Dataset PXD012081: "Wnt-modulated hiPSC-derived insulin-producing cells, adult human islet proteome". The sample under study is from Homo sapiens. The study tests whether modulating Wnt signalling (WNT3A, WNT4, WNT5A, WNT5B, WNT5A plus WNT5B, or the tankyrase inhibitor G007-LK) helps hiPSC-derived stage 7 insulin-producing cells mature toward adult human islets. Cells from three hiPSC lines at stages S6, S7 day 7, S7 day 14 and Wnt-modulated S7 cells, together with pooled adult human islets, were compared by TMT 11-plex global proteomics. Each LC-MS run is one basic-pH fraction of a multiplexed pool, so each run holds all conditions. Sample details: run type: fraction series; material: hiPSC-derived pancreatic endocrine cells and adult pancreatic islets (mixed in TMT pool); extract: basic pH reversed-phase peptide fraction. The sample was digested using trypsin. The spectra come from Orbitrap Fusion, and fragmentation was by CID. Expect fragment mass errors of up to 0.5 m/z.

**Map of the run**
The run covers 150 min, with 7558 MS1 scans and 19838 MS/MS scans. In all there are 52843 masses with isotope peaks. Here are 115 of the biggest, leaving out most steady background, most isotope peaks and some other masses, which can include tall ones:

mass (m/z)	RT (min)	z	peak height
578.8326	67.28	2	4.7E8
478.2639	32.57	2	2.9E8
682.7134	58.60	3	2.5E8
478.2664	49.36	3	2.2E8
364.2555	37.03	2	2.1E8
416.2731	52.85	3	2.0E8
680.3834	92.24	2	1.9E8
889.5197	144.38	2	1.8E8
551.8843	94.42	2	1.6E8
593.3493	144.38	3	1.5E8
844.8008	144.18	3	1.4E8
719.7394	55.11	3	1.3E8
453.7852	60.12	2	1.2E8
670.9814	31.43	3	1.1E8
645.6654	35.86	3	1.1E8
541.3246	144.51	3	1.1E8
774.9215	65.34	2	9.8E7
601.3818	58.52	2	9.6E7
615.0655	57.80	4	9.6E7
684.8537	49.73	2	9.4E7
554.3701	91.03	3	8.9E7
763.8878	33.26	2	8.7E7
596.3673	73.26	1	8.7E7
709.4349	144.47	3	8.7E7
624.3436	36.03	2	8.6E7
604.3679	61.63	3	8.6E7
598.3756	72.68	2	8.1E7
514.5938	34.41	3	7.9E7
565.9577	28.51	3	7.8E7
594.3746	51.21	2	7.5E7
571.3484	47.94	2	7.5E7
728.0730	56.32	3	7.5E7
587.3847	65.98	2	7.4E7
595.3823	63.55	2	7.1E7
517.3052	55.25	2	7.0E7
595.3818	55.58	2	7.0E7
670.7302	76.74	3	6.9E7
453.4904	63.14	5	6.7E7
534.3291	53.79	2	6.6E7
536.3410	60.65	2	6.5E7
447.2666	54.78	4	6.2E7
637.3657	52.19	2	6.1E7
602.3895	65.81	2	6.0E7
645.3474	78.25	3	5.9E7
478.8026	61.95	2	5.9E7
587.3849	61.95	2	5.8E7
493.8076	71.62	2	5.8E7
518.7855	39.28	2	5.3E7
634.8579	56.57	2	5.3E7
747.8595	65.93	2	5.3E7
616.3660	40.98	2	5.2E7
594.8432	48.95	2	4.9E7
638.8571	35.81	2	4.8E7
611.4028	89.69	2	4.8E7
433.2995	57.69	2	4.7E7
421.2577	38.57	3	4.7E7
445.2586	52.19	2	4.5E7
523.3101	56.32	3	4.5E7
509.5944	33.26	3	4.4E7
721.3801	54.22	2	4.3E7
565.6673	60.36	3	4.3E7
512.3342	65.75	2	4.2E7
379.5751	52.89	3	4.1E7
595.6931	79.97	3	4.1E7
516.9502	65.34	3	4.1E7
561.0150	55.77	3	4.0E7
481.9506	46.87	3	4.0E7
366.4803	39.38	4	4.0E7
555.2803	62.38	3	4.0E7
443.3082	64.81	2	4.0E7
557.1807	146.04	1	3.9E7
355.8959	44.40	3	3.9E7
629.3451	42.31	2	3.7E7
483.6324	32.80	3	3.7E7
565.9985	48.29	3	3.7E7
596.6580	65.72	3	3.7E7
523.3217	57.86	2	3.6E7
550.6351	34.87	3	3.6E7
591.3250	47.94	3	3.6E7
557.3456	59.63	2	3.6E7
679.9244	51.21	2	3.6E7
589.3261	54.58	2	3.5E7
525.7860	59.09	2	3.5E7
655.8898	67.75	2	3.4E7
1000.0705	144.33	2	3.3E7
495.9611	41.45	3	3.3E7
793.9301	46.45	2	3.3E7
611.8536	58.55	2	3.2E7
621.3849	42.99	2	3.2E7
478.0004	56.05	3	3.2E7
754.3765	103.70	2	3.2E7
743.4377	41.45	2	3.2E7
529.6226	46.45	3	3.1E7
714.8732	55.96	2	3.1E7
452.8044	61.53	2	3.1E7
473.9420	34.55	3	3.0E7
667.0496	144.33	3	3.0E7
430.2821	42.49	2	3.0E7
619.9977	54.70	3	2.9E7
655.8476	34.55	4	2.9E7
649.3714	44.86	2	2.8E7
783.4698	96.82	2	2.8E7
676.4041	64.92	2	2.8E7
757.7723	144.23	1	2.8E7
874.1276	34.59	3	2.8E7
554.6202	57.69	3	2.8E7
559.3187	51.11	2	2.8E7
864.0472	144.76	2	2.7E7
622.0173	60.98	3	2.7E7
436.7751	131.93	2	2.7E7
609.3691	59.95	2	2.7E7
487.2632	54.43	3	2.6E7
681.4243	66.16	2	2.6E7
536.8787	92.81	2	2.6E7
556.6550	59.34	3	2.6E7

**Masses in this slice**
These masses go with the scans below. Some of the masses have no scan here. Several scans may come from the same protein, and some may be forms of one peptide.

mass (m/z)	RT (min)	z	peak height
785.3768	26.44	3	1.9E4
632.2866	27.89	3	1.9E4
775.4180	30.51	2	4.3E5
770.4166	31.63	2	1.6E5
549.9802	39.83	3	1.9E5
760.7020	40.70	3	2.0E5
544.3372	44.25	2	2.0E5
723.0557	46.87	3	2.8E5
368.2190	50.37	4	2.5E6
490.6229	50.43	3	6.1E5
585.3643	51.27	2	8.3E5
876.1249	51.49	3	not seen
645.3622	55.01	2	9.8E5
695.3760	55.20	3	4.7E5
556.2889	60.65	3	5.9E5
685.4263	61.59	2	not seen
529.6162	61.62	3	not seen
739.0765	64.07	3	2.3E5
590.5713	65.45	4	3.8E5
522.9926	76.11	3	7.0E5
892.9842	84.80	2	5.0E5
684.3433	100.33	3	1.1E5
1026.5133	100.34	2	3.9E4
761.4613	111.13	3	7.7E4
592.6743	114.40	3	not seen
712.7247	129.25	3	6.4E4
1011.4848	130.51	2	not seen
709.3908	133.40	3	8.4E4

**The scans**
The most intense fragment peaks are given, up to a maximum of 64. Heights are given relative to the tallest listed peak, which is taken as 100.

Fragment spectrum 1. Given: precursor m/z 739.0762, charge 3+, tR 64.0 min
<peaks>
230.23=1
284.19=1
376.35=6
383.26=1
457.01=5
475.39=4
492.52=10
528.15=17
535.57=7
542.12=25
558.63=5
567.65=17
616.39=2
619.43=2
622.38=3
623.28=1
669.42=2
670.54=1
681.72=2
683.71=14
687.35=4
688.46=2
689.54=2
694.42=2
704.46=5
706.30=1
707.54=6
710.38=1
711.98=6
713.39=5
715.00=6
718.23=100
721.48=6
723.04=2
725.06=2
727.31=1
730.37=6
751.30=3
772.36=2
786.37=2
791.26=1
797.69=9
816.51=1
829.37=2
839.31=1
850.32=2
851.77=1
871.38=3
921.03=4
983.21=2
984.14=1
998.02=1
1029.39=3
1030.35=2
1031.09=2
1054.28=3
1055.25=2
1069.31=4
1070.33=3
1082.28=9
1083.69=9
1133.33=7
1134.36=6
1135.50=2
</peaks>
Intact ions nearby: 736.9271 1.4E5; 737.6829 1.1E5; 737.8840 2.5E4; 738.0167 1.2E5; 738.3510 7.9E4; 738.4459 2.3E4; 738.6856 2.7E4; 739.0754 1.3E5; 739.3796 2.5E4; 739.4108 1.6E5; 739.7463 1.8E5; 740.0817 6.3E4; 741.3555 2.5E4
Match: [TMT6plex]-RTEGVGPGVPGEVEM[Oxidation]VK[TMT6plex] (high, 99%)
Protein: Mitogen-activated protein kinase 3 (MAPK3, P27361)
Peak assignments:
- 475.39: y(2)
- 492.52: b(8)²⁺
- 542.12: b(9)²⁺
- 567.65: y(8)²⁺
- 622.38: y(3)
- 623.28: y(3) iso1
- 683.71: b(12)²⁺
- 713.39: y(12)-H2O²⁺
- 751.30: y(4)
- 797.69: b(14)²⁺
- 1082.28: b(9)
- 1133.33: y(8)
- 1134.36: y(8) iso1

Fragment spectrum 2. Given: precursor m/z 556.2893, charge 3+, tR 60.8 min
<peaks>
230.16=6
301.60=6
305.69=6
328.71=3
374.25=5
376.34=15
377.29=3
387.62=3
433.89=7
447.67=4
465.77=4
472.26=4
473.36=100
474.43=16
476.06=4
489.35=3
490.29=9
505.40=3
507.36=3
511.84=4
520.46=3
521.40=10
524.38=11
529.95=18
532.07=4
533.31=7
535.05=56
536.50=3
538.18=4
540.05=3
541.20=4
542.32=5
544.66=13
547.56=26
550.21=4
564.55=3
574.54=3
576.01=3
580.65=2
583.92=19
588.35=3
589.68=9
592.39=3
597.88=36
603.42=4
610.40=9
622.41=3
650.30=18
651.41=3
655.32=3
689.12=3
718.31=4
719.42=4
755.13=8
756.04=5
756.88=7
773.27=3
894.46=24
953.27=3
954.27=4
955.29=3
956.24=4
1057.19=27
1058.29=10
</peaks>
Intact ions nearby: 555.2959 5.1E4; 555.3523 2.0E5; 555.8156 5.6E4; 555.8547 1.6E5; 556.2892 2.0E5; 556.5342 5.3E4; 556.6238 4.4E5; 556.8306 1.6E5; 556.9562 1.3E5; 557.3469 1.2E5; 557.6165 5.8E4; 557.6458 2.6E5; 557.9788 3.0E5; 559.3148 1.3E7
Match: [TMT6plex]-MEC[Carbamidomethyl]PFYHPK[TMT6plex] (fairly high, 95%)
Protein: Zinc finger CCCH domain-containing protein 14 (ZC3H14, Q6PJT7)
Peak assignments:
- 305.69: y(3)²⁺
- 374.25: b(4)²⁺
- 376.34: y(1)
- 377.29: y(1) iso1
- 472.26: b(2)-H2O
- 473.36: y(2)
- 474.43: y(2) iso1
- 490.29: b(2)
- 589.68: y(7)²⁺
- 592.39: y(3)-H2O
- 597.88: b(7)²⁺
- 610.40: y(3)
- 622.41: a(3)
- 650.30: b(3)
- 651.41: b(3) iso1
- 894.46: b(5)

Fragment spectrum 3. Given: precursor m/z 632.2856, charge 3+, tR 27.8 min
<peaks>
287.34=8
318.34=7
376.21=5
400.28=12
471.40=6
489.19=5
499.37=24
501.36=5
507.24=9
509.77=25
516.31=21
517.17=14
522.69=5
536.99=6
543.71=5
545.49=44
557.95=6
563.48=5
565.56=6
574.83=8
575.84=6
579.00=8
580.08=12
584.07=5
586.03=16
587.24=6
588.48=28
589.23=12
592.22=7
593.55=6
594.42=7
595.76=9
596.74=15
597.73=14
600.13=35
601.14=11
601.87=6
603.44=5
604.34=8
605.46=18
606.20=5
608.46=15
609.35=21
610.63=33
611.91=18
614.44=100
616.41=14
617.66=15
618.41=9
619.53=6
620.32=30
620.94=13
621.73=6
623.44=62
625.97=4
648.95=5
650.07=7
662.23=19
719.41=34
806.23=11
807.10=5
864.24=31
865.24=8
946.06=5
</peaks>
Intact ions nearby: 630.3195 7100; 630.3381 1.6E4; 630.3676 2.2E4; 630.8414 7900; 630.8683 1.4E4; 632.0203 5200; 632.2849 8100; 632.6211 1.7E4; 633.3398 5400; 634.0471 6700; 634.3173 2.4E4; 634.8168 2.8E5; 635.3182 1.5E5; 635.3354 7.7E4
Match: [TMT6plex]-C[Carbamidomethyl]VC[Carbamidomethyl]TNPGASGPTC[Carbamidomethyl]ER (high, 99%)
Protein: Integrin beta-6 (ITGB6, P18564)
Peak assignments:
- 489.19: b(2)
- 509.77: b(7)²⁺
- 516.31: y(10)²⁺
- 545.49: b(8)²⁺
- 589.23: b(9)²⁺
- 608.46: b(10)-H2O²⁺
- 617.66: b(10)²⁺
- 623.44: y(12)²⁺
- 662.23: y(5)
- 719.41: y(6)
- 806.23: y(7)
- 807.10: y(7) iso1
- 864.24: b(5)
- 865.24: b(5) iso1

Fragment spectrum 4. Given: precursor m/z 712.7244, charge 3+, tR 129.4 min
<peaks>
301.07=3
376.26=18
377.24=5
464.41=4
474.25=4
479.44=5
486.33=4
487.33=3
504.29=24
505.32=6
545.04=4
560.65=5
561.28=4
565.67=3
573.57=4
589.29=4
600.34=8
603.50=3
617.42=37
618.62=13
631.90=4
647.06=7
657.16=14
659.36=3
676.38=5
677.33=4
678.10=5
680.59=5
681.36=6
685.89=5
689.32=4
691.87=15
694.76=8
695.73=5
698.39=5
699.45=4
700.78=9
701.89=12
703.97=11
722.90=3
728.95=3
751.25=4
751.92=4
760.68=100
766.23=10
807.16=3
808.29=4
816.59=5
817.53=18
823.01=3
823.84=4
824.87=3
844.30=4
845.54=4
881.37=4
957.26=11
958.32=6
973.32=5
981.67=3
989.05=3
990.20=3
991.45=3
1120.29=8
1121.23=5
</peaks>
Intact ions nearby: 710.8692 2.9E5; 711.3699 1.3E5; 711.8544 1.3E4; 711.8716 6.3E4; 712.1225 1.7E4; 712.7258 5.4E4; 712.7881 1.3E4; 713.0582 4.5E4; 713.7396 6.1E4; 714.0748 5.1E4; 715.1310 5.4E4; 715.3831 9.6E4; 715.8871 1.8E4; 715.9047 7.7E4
Match: [TMT6plex]-QLEEDLYDGQVLQK[TMT6plex] (high, 99%)
Protein: Beta-parvin (PARVB, Q9HBI1)
Peak assignments:
- 376.26: y(1)
- 377.24: y(1) iso1
- 486.33: y(2)-H2O
- 504.29: y(2)
- 505.32: y(2) iso1
- 617.42: y(3)
- 701.89: b(10)-H2O²⁺
- 760.68: b(11)²⁺

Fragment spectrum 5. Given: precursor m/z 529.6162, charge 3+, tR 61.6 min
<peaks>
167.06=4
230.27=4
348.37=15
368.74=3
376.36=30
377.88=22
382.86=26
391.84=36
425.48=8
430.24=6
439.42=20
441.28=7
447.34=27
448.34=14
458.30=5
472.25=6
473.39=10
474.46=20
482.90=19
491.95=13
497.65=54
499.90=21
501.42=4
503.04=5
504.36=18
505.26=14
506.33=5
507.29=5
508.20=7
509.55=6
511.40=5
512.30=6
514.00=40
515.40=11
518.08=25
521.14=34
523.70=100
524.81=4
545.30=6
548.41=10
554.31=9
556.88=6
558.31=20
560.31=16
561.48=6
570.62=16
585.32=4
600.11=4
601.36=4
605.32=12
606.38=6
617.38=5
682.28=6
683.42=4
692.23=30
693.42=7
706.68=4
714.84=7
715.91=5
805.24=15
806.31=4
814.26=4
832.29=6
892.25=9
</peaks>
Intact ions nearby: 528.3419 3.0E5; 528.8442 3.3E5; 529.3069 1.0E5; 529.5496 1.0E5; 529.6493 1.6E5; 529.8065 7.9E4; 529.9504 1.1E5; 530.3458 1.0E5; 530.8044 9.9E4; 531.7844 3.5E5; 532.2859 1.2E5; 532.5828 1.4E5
Match: [TMT6plex]-SIQHSISMPAMR (high, 99%)
Protein: Isoform 4 of Tumor protein D52 (TPD52, P55327-4) (or a close relative)
Peak assignments:
- 348.37: b(4)²⁺
- 391.84: b(5)²⁺
- 430.24: b(2)
- 439.42: b(6)-H2O²⁺
- 474.46: y(4)
- 482.90: b(7)-H2O²⁺
- 491.95: b(7)²⁺
- 515.40: y(9)²⁺
- 523.70: parent-H2O³⁺
- 548.41: b(8)-H2O²⁺
- 558.31: b(3)
- 605.32: y(5)
- 606.38: y(5) iso1
- 692.23: y(6)
- 693.42: y(6) iso1
- 805.24: y(7)
- 806.31: y(7) iso1
- 892.25: y(8)

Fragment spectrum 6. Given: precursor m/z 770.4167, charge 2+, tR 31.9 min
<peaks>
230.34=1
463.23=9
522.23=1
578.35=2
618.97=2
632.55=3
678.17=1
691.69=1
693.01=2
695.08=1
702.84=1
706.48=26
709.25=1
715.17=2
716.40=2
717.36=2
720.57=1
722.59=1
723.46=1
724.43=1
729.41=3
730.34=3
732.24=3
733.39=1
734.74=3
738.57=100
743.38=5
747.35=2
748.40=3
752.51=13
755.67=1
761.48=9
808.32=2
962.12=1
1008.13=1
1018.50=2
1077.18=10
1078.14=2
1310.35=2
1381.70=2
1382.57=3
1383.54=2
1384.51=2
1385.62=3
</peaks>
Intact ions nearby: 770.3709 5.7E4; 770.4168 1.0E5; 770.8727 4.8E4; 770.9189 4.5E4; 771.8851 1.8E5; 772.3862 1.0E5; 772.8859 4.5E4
Match: [TMT6plex]-TSNSLTEDSK[TMT6plex] (fairly high, 90%)
Protein: TP53-binding protein 1 (TP53BP1, Q12888)
Peak assignments:
- 463.23: y(2)
- 618.97: b(4)
- 732.24: b(5)
- 733.39: b(5) iso1
- 761.48: parent-H2O²⁺
- 808.32: y(5)
- 1077.18: b(8)
- 1078.14: b(8) iso1

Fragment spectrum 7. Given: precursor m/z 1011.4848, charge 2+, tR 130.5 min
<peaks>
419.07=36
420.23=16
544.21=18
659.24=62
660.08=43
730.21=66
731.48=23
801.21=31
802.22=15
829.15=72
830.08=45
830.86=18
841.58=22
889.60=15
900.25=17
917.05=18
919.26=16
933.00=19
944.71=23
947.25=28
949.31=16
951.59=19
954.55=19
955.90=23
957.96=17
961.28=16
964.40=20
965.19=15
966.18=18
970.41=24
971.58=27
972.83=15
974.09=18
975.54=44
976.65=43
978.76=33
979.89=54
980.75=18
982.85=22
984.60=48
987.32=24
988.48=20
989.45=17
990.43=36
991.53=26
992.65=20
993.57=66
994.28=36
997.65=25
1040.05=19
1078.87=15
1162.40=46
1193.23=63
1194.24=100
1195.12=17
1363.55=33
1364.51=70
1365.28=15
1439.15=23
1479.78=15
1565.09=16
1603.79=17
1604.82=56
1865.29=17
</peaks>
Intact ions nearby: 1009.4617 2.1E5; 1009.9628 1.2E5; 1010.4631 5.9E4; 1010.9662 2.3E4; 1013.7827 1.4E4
Match: [TMT6plex]-ANEDAVPLC[Carbamidomethyl]MSADFPR (fairly high, 90%)
Protein: Alpha-ketoglutarate-dependent dioxygenase FTO (FTO, Q9C0B1)
Peak assignments:
- 419.07: y(3)
- 544.21: b(3)
- 659.24: b(4)
- 730.21: b(5)
- 829.15: b(6)
- 830.08: b(6) iso1
- 966.18: y(8)-NH3
- 1193.23: y(10)
- 1363.55: y(12)

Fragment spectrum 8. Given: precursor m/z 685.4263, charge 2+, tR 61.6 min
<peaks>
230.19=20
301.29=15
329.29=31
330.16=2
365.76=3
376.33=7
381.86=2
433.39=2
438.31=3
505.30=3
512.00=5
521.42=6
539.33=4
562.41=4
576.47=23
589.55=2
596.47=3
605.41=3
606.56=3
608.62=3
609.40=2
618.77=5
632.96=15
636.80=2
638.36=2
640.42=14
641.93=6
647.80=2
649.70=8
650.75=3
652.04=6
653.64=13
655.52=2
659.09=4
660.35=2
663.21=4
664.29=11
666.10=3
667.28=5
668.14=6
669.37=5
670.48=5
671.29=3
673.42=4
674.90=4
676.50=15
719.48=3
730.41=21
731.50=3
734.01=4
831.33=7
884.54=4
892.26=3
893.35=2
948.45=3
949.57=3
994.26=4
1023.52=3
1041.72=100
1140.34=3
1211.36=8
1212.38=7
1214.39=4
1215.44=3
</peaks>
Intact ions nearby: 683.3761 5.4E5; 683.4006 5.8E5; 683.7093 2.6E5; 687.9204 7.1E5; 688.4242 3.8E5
Match: [TMT6plex]-VPLTPQEK[TMT6plex] (high, 99%)
Protein: N-acetylgalactosaminyltransferase 7 (GALNT7, Q86SF2)
Peak assignments:
- 301.29: a(1)
- 329.29: b(1)
- 376.33: y(1)
- 505.30: y(2)
- 539.33: b(3)
- 640.42: b(4)
- 676.50: parent-H2O²⁺
- 719.48: b(5)-H2O
- 730.41: y(4)
- 731.50: y(4) iso1
- 831.33: y(5)
- 1023.52: y(7)-H2O
- 1041.72: y(7)

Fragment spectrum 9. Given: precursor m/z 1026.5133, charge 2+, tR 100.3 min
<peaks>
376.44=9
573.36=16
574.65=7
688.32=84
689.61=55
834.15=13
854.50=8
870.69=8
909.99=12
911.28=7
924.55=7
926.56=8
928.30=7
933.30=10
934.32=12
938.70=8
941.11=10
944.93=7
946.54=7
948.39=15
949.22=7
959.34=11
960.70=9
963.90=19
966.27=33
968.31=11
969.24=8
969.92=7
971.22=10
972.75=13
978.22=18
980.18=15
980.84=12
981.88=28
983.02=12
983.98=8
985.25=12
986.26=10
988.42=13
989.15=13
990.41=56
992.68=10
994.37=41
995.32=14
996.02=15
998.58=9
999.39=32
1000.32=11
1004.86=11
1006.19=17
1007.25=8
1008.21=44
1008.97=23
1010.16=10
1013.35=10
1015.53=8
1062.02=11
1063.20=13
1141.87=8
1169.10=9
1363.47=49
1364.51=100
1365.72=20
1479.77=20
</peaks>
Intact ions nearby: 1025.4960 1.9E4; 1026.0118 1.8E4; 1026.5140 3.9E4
Match: [TMT6plex]-VEDTC[Carbamidomethyl]VEWDPTGGK[TMT6plex] picked at isotope +1 (high, 98%)
Protein: FSD1-like protein (FSD1L, Q9BXM9)
Peak assignments:
- 573.36: b(3) or y(4)-H2O
- 688.32: y(5)
- 689.61: y(10)²⁺
- 834.15: b(5)
- 933.30: b(6)
- 1363.47: b(9)

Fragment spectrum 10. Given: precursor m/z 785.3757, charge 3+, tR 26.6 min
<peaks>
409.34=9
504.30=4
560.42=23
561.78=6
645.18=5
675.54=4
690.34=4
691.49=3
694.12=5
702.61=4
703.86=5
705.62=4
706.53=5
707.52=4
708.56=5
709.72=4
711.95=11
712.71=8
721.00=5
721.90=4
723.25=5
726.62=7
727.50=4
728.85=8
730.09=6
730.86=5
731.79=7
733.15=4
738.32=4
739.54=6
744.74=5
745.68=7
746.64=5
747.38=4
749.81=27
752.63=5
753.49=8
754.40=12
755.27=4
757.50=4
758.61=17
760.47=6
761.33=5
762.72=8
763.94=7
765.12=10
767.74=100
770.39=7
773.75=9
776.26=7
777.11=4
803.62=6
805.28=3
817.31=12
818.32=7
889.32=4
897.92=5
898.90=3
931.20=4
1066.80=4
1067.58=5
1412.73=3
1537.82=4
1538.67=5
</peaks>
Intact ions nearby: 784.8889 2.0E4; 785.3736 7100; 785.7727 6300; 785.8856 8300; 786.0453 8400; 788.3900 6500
Match: [TMT6plex]-TTSNATSNC[Carbamidomethyl]QENPC[Carbamidomethyl]PSK[TMT6plex] (fairly high, 90%)
Protein: 1-phosphatidylinositol 4,5-bisphosphate phosphodiesterase eta-1 (PLCH1, Q4KWH8)
Peak assignments:
- 409.34: y(5)²⁺
- 560.42: y(3)
- 731.79: y(10)²⁺
- 805.28: b(6)
- 817.31: y(5)
- 818.32: y(5) iso1
- 897.92: b(14)²⁺
- 1537.82: b(12)
- 1538.67: b(12) iso1

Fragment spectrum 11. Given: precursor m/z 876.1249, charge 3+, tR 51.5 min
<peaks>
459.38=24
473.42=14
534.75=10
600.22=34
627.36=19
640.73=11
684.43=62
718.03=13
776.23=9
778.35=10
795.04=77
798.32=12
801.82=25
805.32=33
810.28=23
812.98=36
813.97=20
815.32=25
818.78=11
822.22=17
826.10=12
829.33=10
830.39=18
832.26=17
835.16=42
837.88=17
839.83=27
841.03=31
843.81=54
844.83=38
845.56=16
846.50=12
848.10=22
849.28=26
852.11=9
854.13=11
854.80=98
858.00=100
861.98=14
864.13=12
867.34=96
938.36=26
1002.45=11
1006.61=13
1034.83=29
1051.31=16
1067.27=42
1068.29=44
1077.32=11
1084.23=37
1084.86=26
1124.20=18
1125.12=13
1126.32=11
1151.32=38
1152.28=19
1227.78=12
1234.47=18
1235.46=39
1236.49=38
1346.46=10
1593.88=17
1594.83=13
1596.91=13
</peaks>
Match: [TMT6plex]-NDVGGGGSESQELVPRPGGNNK[TMT6plex] (fairly high, 90%)
Protein: Smad nuclear-interacting protein 1 (SNIP1, Q8TAD8)
Peak assignments:
- 459.38: b(2)
- 600.22: b(11)-H2O²⁺
- 812.98: y(13)²⁺
- 815.32: y(6)
- 1002.45: b(9)
- 1006.61: y(18)²⁺
- 1034.83: y(19)²⁺
- 1084.86: y(20)²⁺
- 1346.46: b(12)

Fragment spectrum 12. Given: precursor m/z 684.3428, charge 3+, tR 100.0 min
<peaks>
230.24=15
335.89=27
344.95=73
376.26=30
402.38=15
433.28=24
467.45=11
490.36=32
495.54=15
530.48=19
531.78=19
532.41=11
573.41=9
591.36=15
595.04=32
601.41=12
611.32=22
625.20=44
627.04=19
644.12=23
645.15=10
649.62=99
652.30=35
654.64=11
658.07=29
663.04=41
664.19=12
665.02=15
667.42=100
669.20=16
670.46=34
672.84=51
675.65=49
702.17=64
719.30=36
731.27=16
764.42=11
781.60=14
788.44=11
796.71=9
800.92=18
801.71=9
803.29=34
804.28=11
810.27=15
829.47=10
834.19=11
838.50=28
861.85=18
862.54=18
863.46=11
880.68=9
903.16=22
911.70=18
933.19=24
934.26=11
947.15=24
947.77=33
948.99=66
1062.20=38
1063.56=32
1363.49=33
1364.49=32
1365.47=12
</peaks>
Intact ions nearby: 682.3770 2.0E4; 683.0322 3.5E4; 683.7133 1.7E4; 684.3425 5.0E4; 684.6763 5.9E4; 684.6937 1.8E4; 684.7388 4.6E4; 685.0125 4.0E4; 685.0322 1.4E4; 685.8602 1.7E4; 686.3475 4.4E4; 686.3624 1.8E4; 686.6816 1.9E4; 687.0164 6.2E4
Match: [TMT6plex]-VEDTC[Carbamidomethyl]VEWDPTGGK[TMT6plex] (high, 99%)
Protein: FSD1-like protein (FSD1L, Q9BXM9)
Peak assignments:
- 344.95: y(5)²⁺
- 376.26: y(1)
- 402.38: y(6)²⁺
- 433.28: y(2)
- 490.36: y(3)
- 495.54: y(7)²⁺
- 531.78: b(7)²⁺
- 591.36: y(4)
- 625.20: b(8)²⁺
- 781.60: b(11)²⁺
- 788.44: y(12)-H2O²⁺
- 800.92: b(12)-H2O²⁺
- 803.29: y(6)
- 804.28: y(6) iso1
- 810.27: b(12)²⁺
- 829.47: b(13)-H2O²⁺
- 834.19: b(5)
- 838.50: b(13)²⁺
- 861.85: y(13)²⁺
- 933.19: b(6)
- 934.26: b(6) iso1
- 1363.49: b(9)
- 1364.49: b(9) iso1

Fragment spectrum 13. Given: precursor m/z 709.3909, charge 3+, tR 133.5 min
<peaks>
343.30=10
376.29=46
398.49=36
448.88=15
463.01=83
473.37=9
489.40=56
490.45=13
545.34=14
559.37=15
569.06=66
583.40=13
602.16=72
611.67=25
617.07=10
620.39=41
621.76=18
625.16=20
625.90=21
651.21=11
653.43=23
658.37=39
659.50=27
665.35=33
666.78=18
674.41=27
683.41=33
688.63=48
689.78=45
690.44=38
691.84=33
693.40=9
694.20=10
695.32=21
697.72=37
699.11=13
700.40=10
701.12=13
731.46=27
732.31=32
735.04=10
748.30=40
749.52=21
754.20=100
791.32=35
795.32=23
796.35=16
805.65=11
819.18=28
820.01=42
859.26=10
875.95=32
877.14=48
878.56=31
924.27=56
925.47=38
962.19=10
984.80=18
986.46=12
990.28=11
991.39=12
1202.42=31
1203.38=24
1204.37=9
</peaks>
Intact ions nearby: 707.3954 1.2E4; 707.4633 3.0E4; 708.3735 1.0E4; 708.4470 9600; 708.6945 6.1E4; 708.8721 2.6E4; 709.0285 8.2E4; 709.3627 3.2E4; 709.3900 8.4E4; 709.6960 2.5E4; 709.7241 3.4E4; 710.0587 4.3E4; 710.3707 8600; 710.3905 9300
Match: [TMT6plex]-TEVVHEPDIEQMLK[TMT6plex] (high, 99%)
Protein: Stonin-1 (STON1, Q9Y6Q2)
Peak assignments:
- 376.29: y(1)
- 398.49: b(5)²⁺
- 463.01: b(6)²⁺
- 489.40: y(2)
- 490.45: y(2) iso1
- 559.37: b(3)
- 569.06: b(8)²⁺
- 602.16: y(8)²⁺
- 620.39: y(3)
- 625.16: b(9)²⁺
- 658.37: b(4)
- 666.78: y(9)²⁺
- 731.46: y(4)-NH3
- 735.04: y(10)²⁺
- 748.30: y(4)
- 754.20: b(11)²⁺
- 795.32: b(5)
- 875.95: b(13)²⁺

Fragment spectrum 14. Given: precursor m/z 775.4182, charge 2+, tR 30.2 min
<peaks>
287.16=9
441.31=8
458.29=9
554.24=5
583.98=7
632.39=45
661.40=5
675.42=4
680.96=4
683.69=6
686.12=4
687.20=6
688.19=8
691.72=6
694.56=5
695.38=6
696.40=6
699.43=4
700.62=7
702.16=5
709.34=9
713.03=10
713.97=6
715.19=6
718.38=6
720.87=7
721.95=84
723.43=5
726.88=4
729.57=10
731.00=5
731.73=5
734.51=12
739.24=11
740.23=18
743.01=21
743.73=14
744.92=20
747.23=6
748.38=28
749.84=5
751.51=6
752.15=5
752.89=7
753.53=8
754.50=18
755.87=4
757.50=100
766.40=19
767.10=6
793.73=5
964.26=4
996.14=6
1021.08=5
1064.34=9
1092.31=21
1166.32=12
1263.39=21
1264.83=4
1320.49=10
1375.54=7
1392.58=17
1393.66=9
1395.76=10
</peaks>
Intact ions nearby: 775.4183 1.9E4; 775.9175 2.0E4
Match: no peptide assigned

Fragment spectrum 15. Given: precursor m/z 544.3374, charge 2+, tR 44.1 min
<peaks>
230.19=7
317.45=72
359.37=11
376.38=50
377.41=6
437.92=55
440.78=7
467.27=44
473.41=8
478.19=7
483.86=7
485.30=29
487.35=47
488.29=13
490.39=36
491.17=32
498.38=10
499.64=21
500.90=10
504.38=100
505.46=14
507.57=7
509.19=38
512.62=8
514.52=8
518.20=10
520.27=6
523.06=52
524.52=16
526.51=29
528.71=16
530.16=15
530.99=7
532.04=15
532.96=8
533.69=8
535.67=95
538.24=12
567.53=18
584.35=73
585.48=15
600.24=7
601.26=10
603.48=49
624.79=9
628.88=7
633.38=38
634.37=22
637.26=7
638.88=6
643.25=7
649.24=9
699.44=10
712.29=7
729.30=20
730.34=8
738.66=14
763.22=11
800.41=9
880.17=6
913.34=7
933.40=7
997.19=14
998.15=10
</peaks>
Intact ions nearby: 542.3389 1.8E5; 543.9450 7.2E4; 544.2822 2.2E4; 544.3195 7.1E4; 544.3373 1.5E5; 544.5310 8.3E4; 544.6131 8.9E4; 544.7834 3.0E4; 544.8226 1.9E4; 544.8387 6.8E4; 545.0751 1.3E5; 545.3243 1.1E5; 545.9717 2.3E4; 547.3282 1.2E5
Match: [TMT6plex]-EQISIIR (low, 50%); or [TMT6plex]-EQLTVIR (very low, 10%)
Different peptides fit this precursor.
Peak assignments (first sequence):
- 359.37: b(1)
- 487.35: b(2)
- 535.67: parent-H2O²⁺
- 600.24: b(3)
- 601.26: y(5)
- 712.29: y(6)-NH3
- 729.30: y(6)
- 730.34: y(6) iso1
- 800.41: b(5)

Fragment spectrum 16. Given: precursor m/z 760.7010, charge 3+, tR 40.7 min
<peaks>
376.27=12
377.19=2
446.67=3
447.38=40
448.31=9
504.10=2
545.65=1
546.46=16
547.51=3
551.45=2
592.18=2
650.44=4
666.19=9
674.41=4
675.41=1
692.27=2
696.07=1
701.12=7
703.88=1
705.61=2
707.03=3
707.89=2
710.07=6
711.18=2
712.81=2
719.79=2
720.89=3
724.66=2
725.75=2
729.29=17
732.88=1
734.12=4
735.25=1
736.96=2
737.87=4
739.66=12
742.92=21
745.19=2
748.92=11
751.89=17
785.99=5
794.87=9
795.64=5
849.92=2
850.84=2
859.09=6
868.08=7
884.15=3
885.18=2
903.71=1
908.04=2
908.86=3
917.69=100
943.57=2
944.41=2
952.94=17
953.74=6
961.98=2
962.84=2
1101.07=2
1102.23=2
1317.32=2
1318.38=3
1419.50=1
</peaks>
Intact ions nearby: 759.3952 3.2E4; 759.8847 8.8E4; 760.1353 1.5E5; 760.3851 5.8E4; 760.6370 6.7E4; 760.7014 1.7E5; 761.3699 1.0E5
Match: [TMT6plex]-TC[Carbamidomethyl]TYEGC[Carbamidomethyl]SETTSQVAK[TMT6plex] (fairly high, 90%)
Protein: Regulatory factor X-associated protein (RFXAP, O00287)
Peak assignments:
- 376.27: y(1)
- 377.19: y(1) iso1
- 447.38: y(2)
- 448.31: y(2) iso1
- 546.46: y(3)
- 547.51: y(3) iso1
- 650.44: b(9)-H2O²⁺
- 674.41: y(4)
- 675.41: y(4) iso1
- 710.07: b(10)²⁺
- 794.87: b(12)-H2O²⁺
- 859.09: b(13)-H2O²⁺
- 868.08: b(13)²⁺
- 917.69: b(14)²⁺
- 952.94: b(15)²⁺

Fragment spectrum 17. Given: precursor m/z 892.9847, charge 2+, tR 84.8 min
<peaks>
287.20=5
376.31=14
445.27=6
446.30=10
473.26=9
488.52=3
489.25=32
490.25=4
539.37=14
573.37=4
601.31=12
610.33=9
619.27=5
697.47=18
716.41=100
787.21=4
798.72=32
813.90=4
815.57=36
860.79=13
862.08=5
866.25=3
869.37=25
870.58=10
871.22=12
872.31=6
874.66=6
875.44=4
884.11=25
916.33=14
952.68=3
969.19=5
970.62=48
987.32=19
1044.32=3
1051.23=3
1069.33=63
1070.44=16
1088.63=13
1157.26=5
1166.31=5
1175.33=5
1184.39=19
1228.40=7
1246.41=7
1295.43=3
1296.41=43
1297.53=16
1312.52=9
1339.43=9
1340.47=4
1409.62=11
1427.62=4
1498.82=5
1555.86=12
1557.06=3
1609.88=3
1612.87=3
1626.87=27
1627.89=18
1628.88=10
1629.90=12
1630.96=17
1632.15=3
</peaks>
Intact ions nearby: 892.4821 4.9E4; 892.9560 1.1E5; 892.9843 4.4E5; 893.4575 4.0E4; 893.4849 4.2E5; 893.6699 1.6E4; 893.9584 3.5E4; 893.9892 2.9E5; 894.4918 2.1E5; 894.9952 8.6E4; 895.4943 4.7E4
Match: [TMT6plex]-GWQDVTATSAYK[TMT6plex] (high, 99%)
Protein: Isoform 4 of Tumor protein D52 (TPD52, P55327-4) (or a close relative)
Peak assignments:
- 287.20: b(1)
- 376.31: y(1)
- 445.27: a(2)
- 473.26: b(2)
- 539.37: y(2)
- 573.37: a(3)
- 601.31: b(3)
- 610.33: y(3)
- 697.47: y(4)
- 716.41: b(4)
- 798.72: y(5)
- 815.57: b(5)
- 869.37: y(6)
- 884.11: parent-H2O²⁺
- 916.33: b(6)
- 952.68: y(7)-H2O
- 970.62: y(7)
- 987.32: b(7)
- 1069.33: y(8)
- 1070.44: y(8) iso1
- 1088.63: b(8)
- 1184.39: y(9)
- 1312.52: y(10)
- 1409.62: b(11)
- 1498.82: y(11)

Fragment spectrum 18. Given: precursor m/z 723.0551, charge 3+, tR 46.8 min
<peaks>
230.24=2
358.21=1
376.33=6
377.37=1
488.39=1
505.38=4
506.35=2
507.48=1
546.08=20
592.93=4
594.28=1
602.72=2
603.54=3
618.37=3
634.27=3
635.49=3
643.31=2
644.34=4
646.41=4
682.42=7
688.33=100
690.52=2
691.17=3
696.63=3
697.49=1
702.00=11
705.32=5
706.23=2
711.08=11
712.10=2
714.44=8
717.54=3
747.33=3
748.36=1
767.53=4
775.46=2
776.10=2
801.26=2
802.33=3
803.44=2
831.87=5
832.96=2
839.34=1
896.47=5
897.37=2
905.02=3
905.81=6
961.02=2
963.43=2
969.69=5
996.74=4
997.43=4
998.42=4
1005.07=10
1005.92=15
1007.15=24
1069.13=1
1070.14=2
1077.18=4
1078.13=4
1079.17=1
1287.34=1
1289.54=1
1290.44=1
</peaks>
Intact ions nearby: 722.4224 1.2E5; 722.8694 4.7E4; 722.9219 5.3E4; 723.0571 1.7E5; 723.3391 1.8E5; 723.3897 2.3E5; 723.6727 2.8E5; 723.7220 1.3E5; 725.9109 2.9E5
Match: [TMT6plex]-QMEK[TMT6plex]DNSELEEK[TMT6plex] (high, 99%)
Protein: DNA repair protein RAD50 (RAD50, Q92878)
Peak assignments:
- 376.33: y(1)
- 377.37: y(1) iso1
- 505.38: y(2)
- 546.08: b(5)²⁺
- 618.37: b(3)
- 634.27: y(3)
- 646.41: b(7)²⁺
- 702.00: b(8)-H2O²⁺
- 711.08: b(8)²⁺
- 747.33: y(4)
- 748.36: y(4) iso1
- 767.53: b(9)²⁺
- 775.46: y(9)²⁺
- 905.81: y(11)²⁺

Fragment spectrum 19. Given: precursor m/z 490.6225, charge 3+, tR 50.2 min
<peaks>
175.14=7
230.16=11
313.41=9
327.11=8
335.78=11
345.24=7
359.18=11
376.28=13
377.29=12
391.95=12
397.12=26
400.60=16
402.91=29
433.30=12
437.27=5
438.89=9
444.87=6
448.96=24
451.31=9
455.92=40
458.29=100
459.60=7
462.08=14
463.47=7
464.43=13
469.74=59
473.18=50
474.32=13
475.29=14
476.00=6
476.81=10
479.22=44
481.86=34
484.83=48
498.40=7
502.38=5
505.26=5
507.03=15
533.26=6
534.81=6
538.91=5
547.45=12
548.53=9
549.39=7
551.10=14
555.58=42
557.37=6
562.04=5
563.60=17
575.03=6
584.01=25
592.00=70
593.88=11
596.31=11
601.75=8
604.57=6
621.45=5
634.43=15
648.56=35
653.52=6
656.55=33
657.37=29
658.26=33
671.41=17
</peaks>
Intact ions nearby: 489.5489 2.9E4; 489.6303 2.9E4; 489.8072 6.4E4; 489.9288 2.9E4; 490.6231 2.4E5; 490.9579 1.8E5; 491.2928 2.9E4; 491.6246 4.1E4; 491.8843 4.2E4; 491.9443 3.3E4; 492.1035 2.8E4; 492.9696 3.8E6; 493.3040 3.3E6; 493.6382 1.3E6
Match: [TMT6plex]-FRHENVIGIR (high, 99%)
Protein: Mitogen-activated protein kinase 3 (MAPK3, P27361)
Peak assignments:
- 175.14: y(1)
- 313.41: y(8)³⁺
- 335.78: b(3)²⁺
- 345.24: y(3)
- 400.60: y(7)²⁺ or b(4)²⁺
- 458.29: y(4)
- 469.74: y(8)²⁺
- 484.83: parent-H2O³⁺
- 505.26: a(2)
- 507.03: b(6)²⁺
- 533.26: b(2)
- 547.45: y(9)²⁺
- 557.37: y(5)
- 563.60: b(7)²⁺
- 592.00: b(8)²⁺
- 648.56: b(9)²⁺
- 671.41: y(6)

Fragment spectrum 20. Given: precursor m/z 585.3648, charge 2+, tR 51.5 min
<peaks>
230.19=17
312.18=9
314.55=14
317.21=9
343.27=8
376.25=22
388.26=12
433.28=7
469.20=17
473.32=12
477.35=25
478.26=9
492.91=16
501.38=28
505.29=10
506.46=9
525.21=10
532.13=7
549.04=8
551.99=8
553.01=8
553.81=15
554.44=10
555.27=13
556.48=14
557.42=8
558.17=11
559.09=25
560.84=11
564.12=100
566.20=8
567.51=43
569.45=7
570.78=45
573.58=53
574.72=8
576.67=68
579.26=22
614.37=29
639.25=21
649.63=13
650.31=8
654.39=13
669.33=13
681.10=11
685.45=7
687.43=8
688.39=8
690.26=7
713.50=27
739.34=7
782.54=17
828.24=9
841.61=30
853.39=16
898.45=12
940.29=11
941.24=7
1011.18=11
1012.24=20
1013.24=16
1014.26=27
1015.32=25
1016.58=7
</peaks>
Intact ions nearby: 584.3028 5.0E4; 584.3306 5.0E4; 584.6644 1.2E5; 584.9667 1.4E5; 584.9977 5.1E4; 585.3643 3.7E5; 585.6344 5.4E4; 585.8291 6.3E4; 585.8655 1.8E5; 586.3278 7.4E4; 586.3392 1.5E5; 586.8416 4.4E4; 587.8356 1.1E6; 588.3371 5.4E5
Match: [TMT6plex]-SALIVQGPR (high, 99%)
Protein: Proton-activated chloride channel (PACC1, Q9H813)
Peak assignments:
- 312.18: y(3)-NH3
- 317.21: b(1)
- 388.26: b(2)
- 473.32: a(3)
- 501.38: b(3)
- 556.48: y(5)
- 576.67: parent-H2O²⁺
- 614.37: b(4)
- 669.33: y(6)
- 685.45: a(5)
- 713.50: b(5)
- 782.54: y(7)
- 841.61: b(6)

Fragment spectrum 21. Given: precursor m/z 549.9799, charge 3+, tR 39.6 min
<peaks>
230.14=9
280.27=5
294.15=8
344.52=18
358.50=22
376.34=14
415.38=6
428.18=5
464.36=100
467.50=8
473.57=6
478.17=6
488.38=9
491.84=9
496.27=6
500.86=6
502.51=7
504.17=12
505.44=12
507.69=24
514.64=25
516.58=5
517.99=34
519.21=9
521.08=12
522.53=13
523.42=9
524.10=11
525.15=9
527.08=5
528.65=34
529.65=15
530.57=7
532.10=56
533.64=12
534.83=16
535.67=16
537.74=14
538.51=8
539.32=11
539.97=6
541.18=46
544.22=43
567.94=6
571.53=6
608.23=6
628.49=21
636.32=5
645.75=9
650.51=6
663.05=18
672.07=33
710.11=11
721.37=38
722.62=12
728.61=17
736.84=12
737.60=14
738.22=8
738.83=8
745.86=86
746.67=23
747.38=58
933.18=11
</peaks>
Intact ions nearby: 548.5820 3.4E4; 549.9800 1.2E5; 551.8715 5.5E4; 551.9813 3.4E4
Match: [TMT6plex]-K[TMT6plex]QPDITNSMR (high, 99%)
Protein: Cyclin-A2 (CCNA2, P20248)
Peak assignments:
- 358.50: b(2)²⁺
- 464.36: b(4)²⁺
- 467.50: y(8)²⁺
- 521.08: b(5)²⁺
- 544.22: parent-H2O³⁺
- 571.53: b(6)²⁺
- 608.23: y(5)
- 628.49: b(7)²⁺
- 663.05: b(8)-H2O²⁺
- 672.07: b(8)²⁺
- 721.37: y(6)
- 728.61: b(9)-H2O²⁺
- 737.60: b(9)²⁺

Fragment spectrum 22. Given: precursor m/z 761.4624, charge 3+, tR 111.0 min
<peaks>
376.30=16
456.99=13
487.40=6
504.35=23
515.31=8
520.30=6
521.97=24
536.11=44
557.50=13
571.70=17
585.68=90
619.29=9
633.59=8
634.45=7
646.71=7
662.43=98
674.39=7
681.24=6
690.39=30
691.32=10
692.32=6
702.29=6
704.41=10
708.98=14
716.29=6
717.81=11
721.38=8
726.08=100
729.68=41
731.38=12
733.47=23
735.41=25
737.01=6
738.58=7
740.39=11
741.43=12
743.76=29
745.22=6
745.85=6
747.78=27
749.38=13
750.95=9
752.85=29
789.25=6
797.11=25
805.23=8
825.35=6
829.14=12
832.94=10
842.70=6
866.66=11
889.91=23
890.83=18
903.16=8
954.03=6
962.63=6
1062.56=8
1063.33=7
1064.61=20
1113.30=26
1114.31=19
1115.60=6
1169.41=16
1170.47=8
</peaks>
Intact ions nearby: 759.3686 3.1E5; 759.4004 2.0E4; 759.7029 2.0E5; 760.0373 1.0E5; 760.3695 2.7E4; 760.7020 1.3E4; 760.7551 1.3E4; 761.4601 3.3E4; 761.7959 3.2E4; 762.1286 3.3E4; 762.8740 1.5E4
Match: [TMT6plex]-ESK[TMT6plex]GPIVPLNVADQK[TMT6plex] (high, 99%)
Protein: Solute carrier family 12 member 2 (SLC12A2, P55011)
Peak assignments:
- 376.30: y(1)
- 504.35: y(2)
- 536.11: b(6)²⁺
- 557.50: y(8)²⁺
- 585.68: b(7)²⁺
- 619.29: y(3)
- 690.39: y(4)
- 691.32: y(4) iso1
- 731.38: y(12)-H2O²⁺
- 738.58: b(10)-H2O²⁺
- 740.39: y(12)²⁺
- 747.78: b(10)²⁺
- 797.11: b(11)²⁺
- 832.94: b(12)²⁺
- 889.91: b(13)²⁺
- 962.63: y(14)²⁺

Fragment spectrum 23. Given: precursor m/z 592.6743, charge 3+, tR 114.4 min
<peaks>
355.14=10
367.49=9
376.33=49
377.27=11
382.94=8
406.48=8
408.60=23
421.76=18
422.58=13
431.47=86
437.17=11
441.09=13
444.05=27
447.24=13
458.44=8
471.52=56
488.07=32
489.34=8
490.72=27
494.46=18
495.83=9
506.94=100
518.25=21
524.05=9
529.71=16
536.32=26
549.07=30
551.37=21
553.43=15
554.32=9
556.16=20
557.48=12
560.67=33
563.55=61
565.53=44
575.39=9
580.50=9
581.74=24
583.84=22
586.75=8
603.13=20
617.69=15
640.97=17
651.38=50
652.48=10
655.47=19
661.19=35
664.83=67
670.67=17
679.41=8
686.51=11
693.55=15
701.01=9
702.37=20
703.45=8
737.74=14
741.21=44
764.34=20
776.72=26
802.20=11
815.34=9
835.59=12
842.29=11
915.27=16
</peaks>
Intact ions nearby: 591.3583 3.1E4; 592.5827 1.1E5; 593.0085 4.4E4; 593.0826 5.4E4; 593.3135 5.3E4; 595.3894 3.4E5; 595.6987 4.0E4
Match: [TMT6plex]-NLGTVGAVALDC[Carbamidomethyl]K[TMT6plex] (fairly high, 90%)
Protein: Isoaspartyl peptidase/L-asparaginase (ASRGL1, Q7L266)
Peak assignments:
- 376.33: y(1)
- 377.27: y(1) iso1
- 421.76: b(7)²⁺
- 471.52: b(8)²⁺
- 506.94: b(9)²⁺
- 536.32: y(2)
- 563.55: b(10)²⁺
- 651.38: y(3)
- 652.48: y(3) iso1
- 701.01: b(12)²⁺
- 764.34: y(4)
- 835.59: y(5)

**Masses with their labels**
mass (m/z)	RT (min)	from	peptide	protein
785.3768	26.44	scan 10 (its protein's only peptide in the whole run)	[TMT6plex]-TTSNATSNC[Carbamidomethyl]QENPC[Carbamidomethyl]PSK[TMT6plex]	PLCH1 (rests on one peptide)
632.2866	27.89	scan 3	[TMT6plex]-C[Carbamidomethyl]VC[Carbamidomethyl]TNPGASGPTC[Carbamidomethyl]ER	ITGB6
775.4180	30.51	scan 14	unassigned	-
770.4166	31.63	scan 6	[TMT6plex]-TSNSLTEDSK[TMT6plex]	TP53BP1
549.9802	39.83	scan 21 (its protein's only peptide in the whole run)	[TMT6plex]-K[TMT6plex]QPDITNSMR	CCNA2 (rests on one peptide)
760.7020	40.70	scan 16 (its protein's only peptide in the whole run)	[TMT6plex]-TC[Carbamidomethyl]TYEGC[Carbamidomethyl]SETTSQVAK[TMT6plex]	RFXAP (rests on one peptide)
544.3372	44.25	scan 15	[TMT6plex]-EQISIIR (uncertain)	-
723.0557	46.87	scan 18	[TMT6plex]-QMEK[TMT6plex]DNSELEEK[TMT6plex]	RAD50
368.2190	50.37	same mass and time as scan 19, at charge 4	[TMT6plex]-FRHENVIGIR	MAPK3
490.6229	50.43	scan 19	[TMT6plex]-FRHENVIGIR	MAPK3
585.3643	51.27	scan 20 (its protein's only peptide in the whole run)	[TMT6plex]-SALIVQGPR	PACC1 (rests on one peptide)
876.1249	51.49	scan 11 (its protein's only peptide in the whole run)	[TMT6plex]-NDVGGGGSESQELVPRPGGNNK[TMT6plex]	SNIP1 (rests on one peptide)
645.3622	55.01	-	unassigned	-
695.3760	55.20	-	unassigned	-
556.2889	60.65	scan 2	[TMT6plex]-MEC[Carbamidomethyl]PFYHPK[TMT6plex]	ZC3H14
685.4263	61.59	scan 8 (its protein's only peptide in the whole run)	[TMT6plex]-VPLTPQEK[TMT6plex]	GALNT7 (rests on one peptide)
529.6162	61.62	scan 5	[TMT6plex]-SIQHSISMPAMR	TPD52 (or a close relative)
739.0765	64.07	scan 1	[TMT6plex]-RTEGVGPGVPGEVEM[Oxidation]VK[TMT6plex]	MAPK3
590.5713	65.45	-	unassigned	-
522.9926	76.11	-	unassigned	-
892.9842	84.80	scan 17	[TMT6plex]-GWQDVTATSAYK[TMT6plex]	TPD52 (or a close relative)
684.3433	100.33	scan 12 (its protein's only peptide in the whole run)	[TMT6plex]-VEDTC[Carbamidomethyl]VEWDPTGGK[TMT6plex]	FSD1L (rests on one peptide)
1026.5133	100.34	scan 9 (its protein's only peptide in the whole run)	[TMT6plex]-VEDTC[Carbamidomethyl]VEWDPTGGK[TMT6plex] picked at isotope +1	FSD1L (rests on one peptide)
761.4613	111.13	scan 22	[TMT6plex]-ESK[TMT6plex]GPIVPLNVADQK[TMT6plex]	SLC12A2
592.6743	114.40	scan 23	[TMT6plex]-NLGTVGAVALDC[Carbamidomethyl]K[TMT6plex]	ASRGL1
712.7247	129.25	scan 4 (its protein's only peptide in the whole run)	[TMT6plex]-QLEEDLYDGQVLQK[TMT6plex]	PARVB (rests on one peptide)
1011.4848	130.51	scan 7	[TMT6plex]-ANEDAVPLC[Carbamidomethyl]MSADFPR	FTO
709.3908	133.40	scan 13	[TMT6plex]-TEVVHEPDIEQMLK[TMT6plex]	STON1

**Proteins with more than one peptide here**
- Scans 1 and 19: 2 peptides of Mitogen-activated protein kinase 3 (MAPK3, P27361). These scans cover residues 16-32 and 95-104 of its 379 residues.
- Scans 5 and 17: 2 peptides of Isoform 4 of Tumor protein D52 (TPD52, P55327-4). These scans cover residues 86-97 and 141-152 of its 207 residues. Each could also come from a close relative.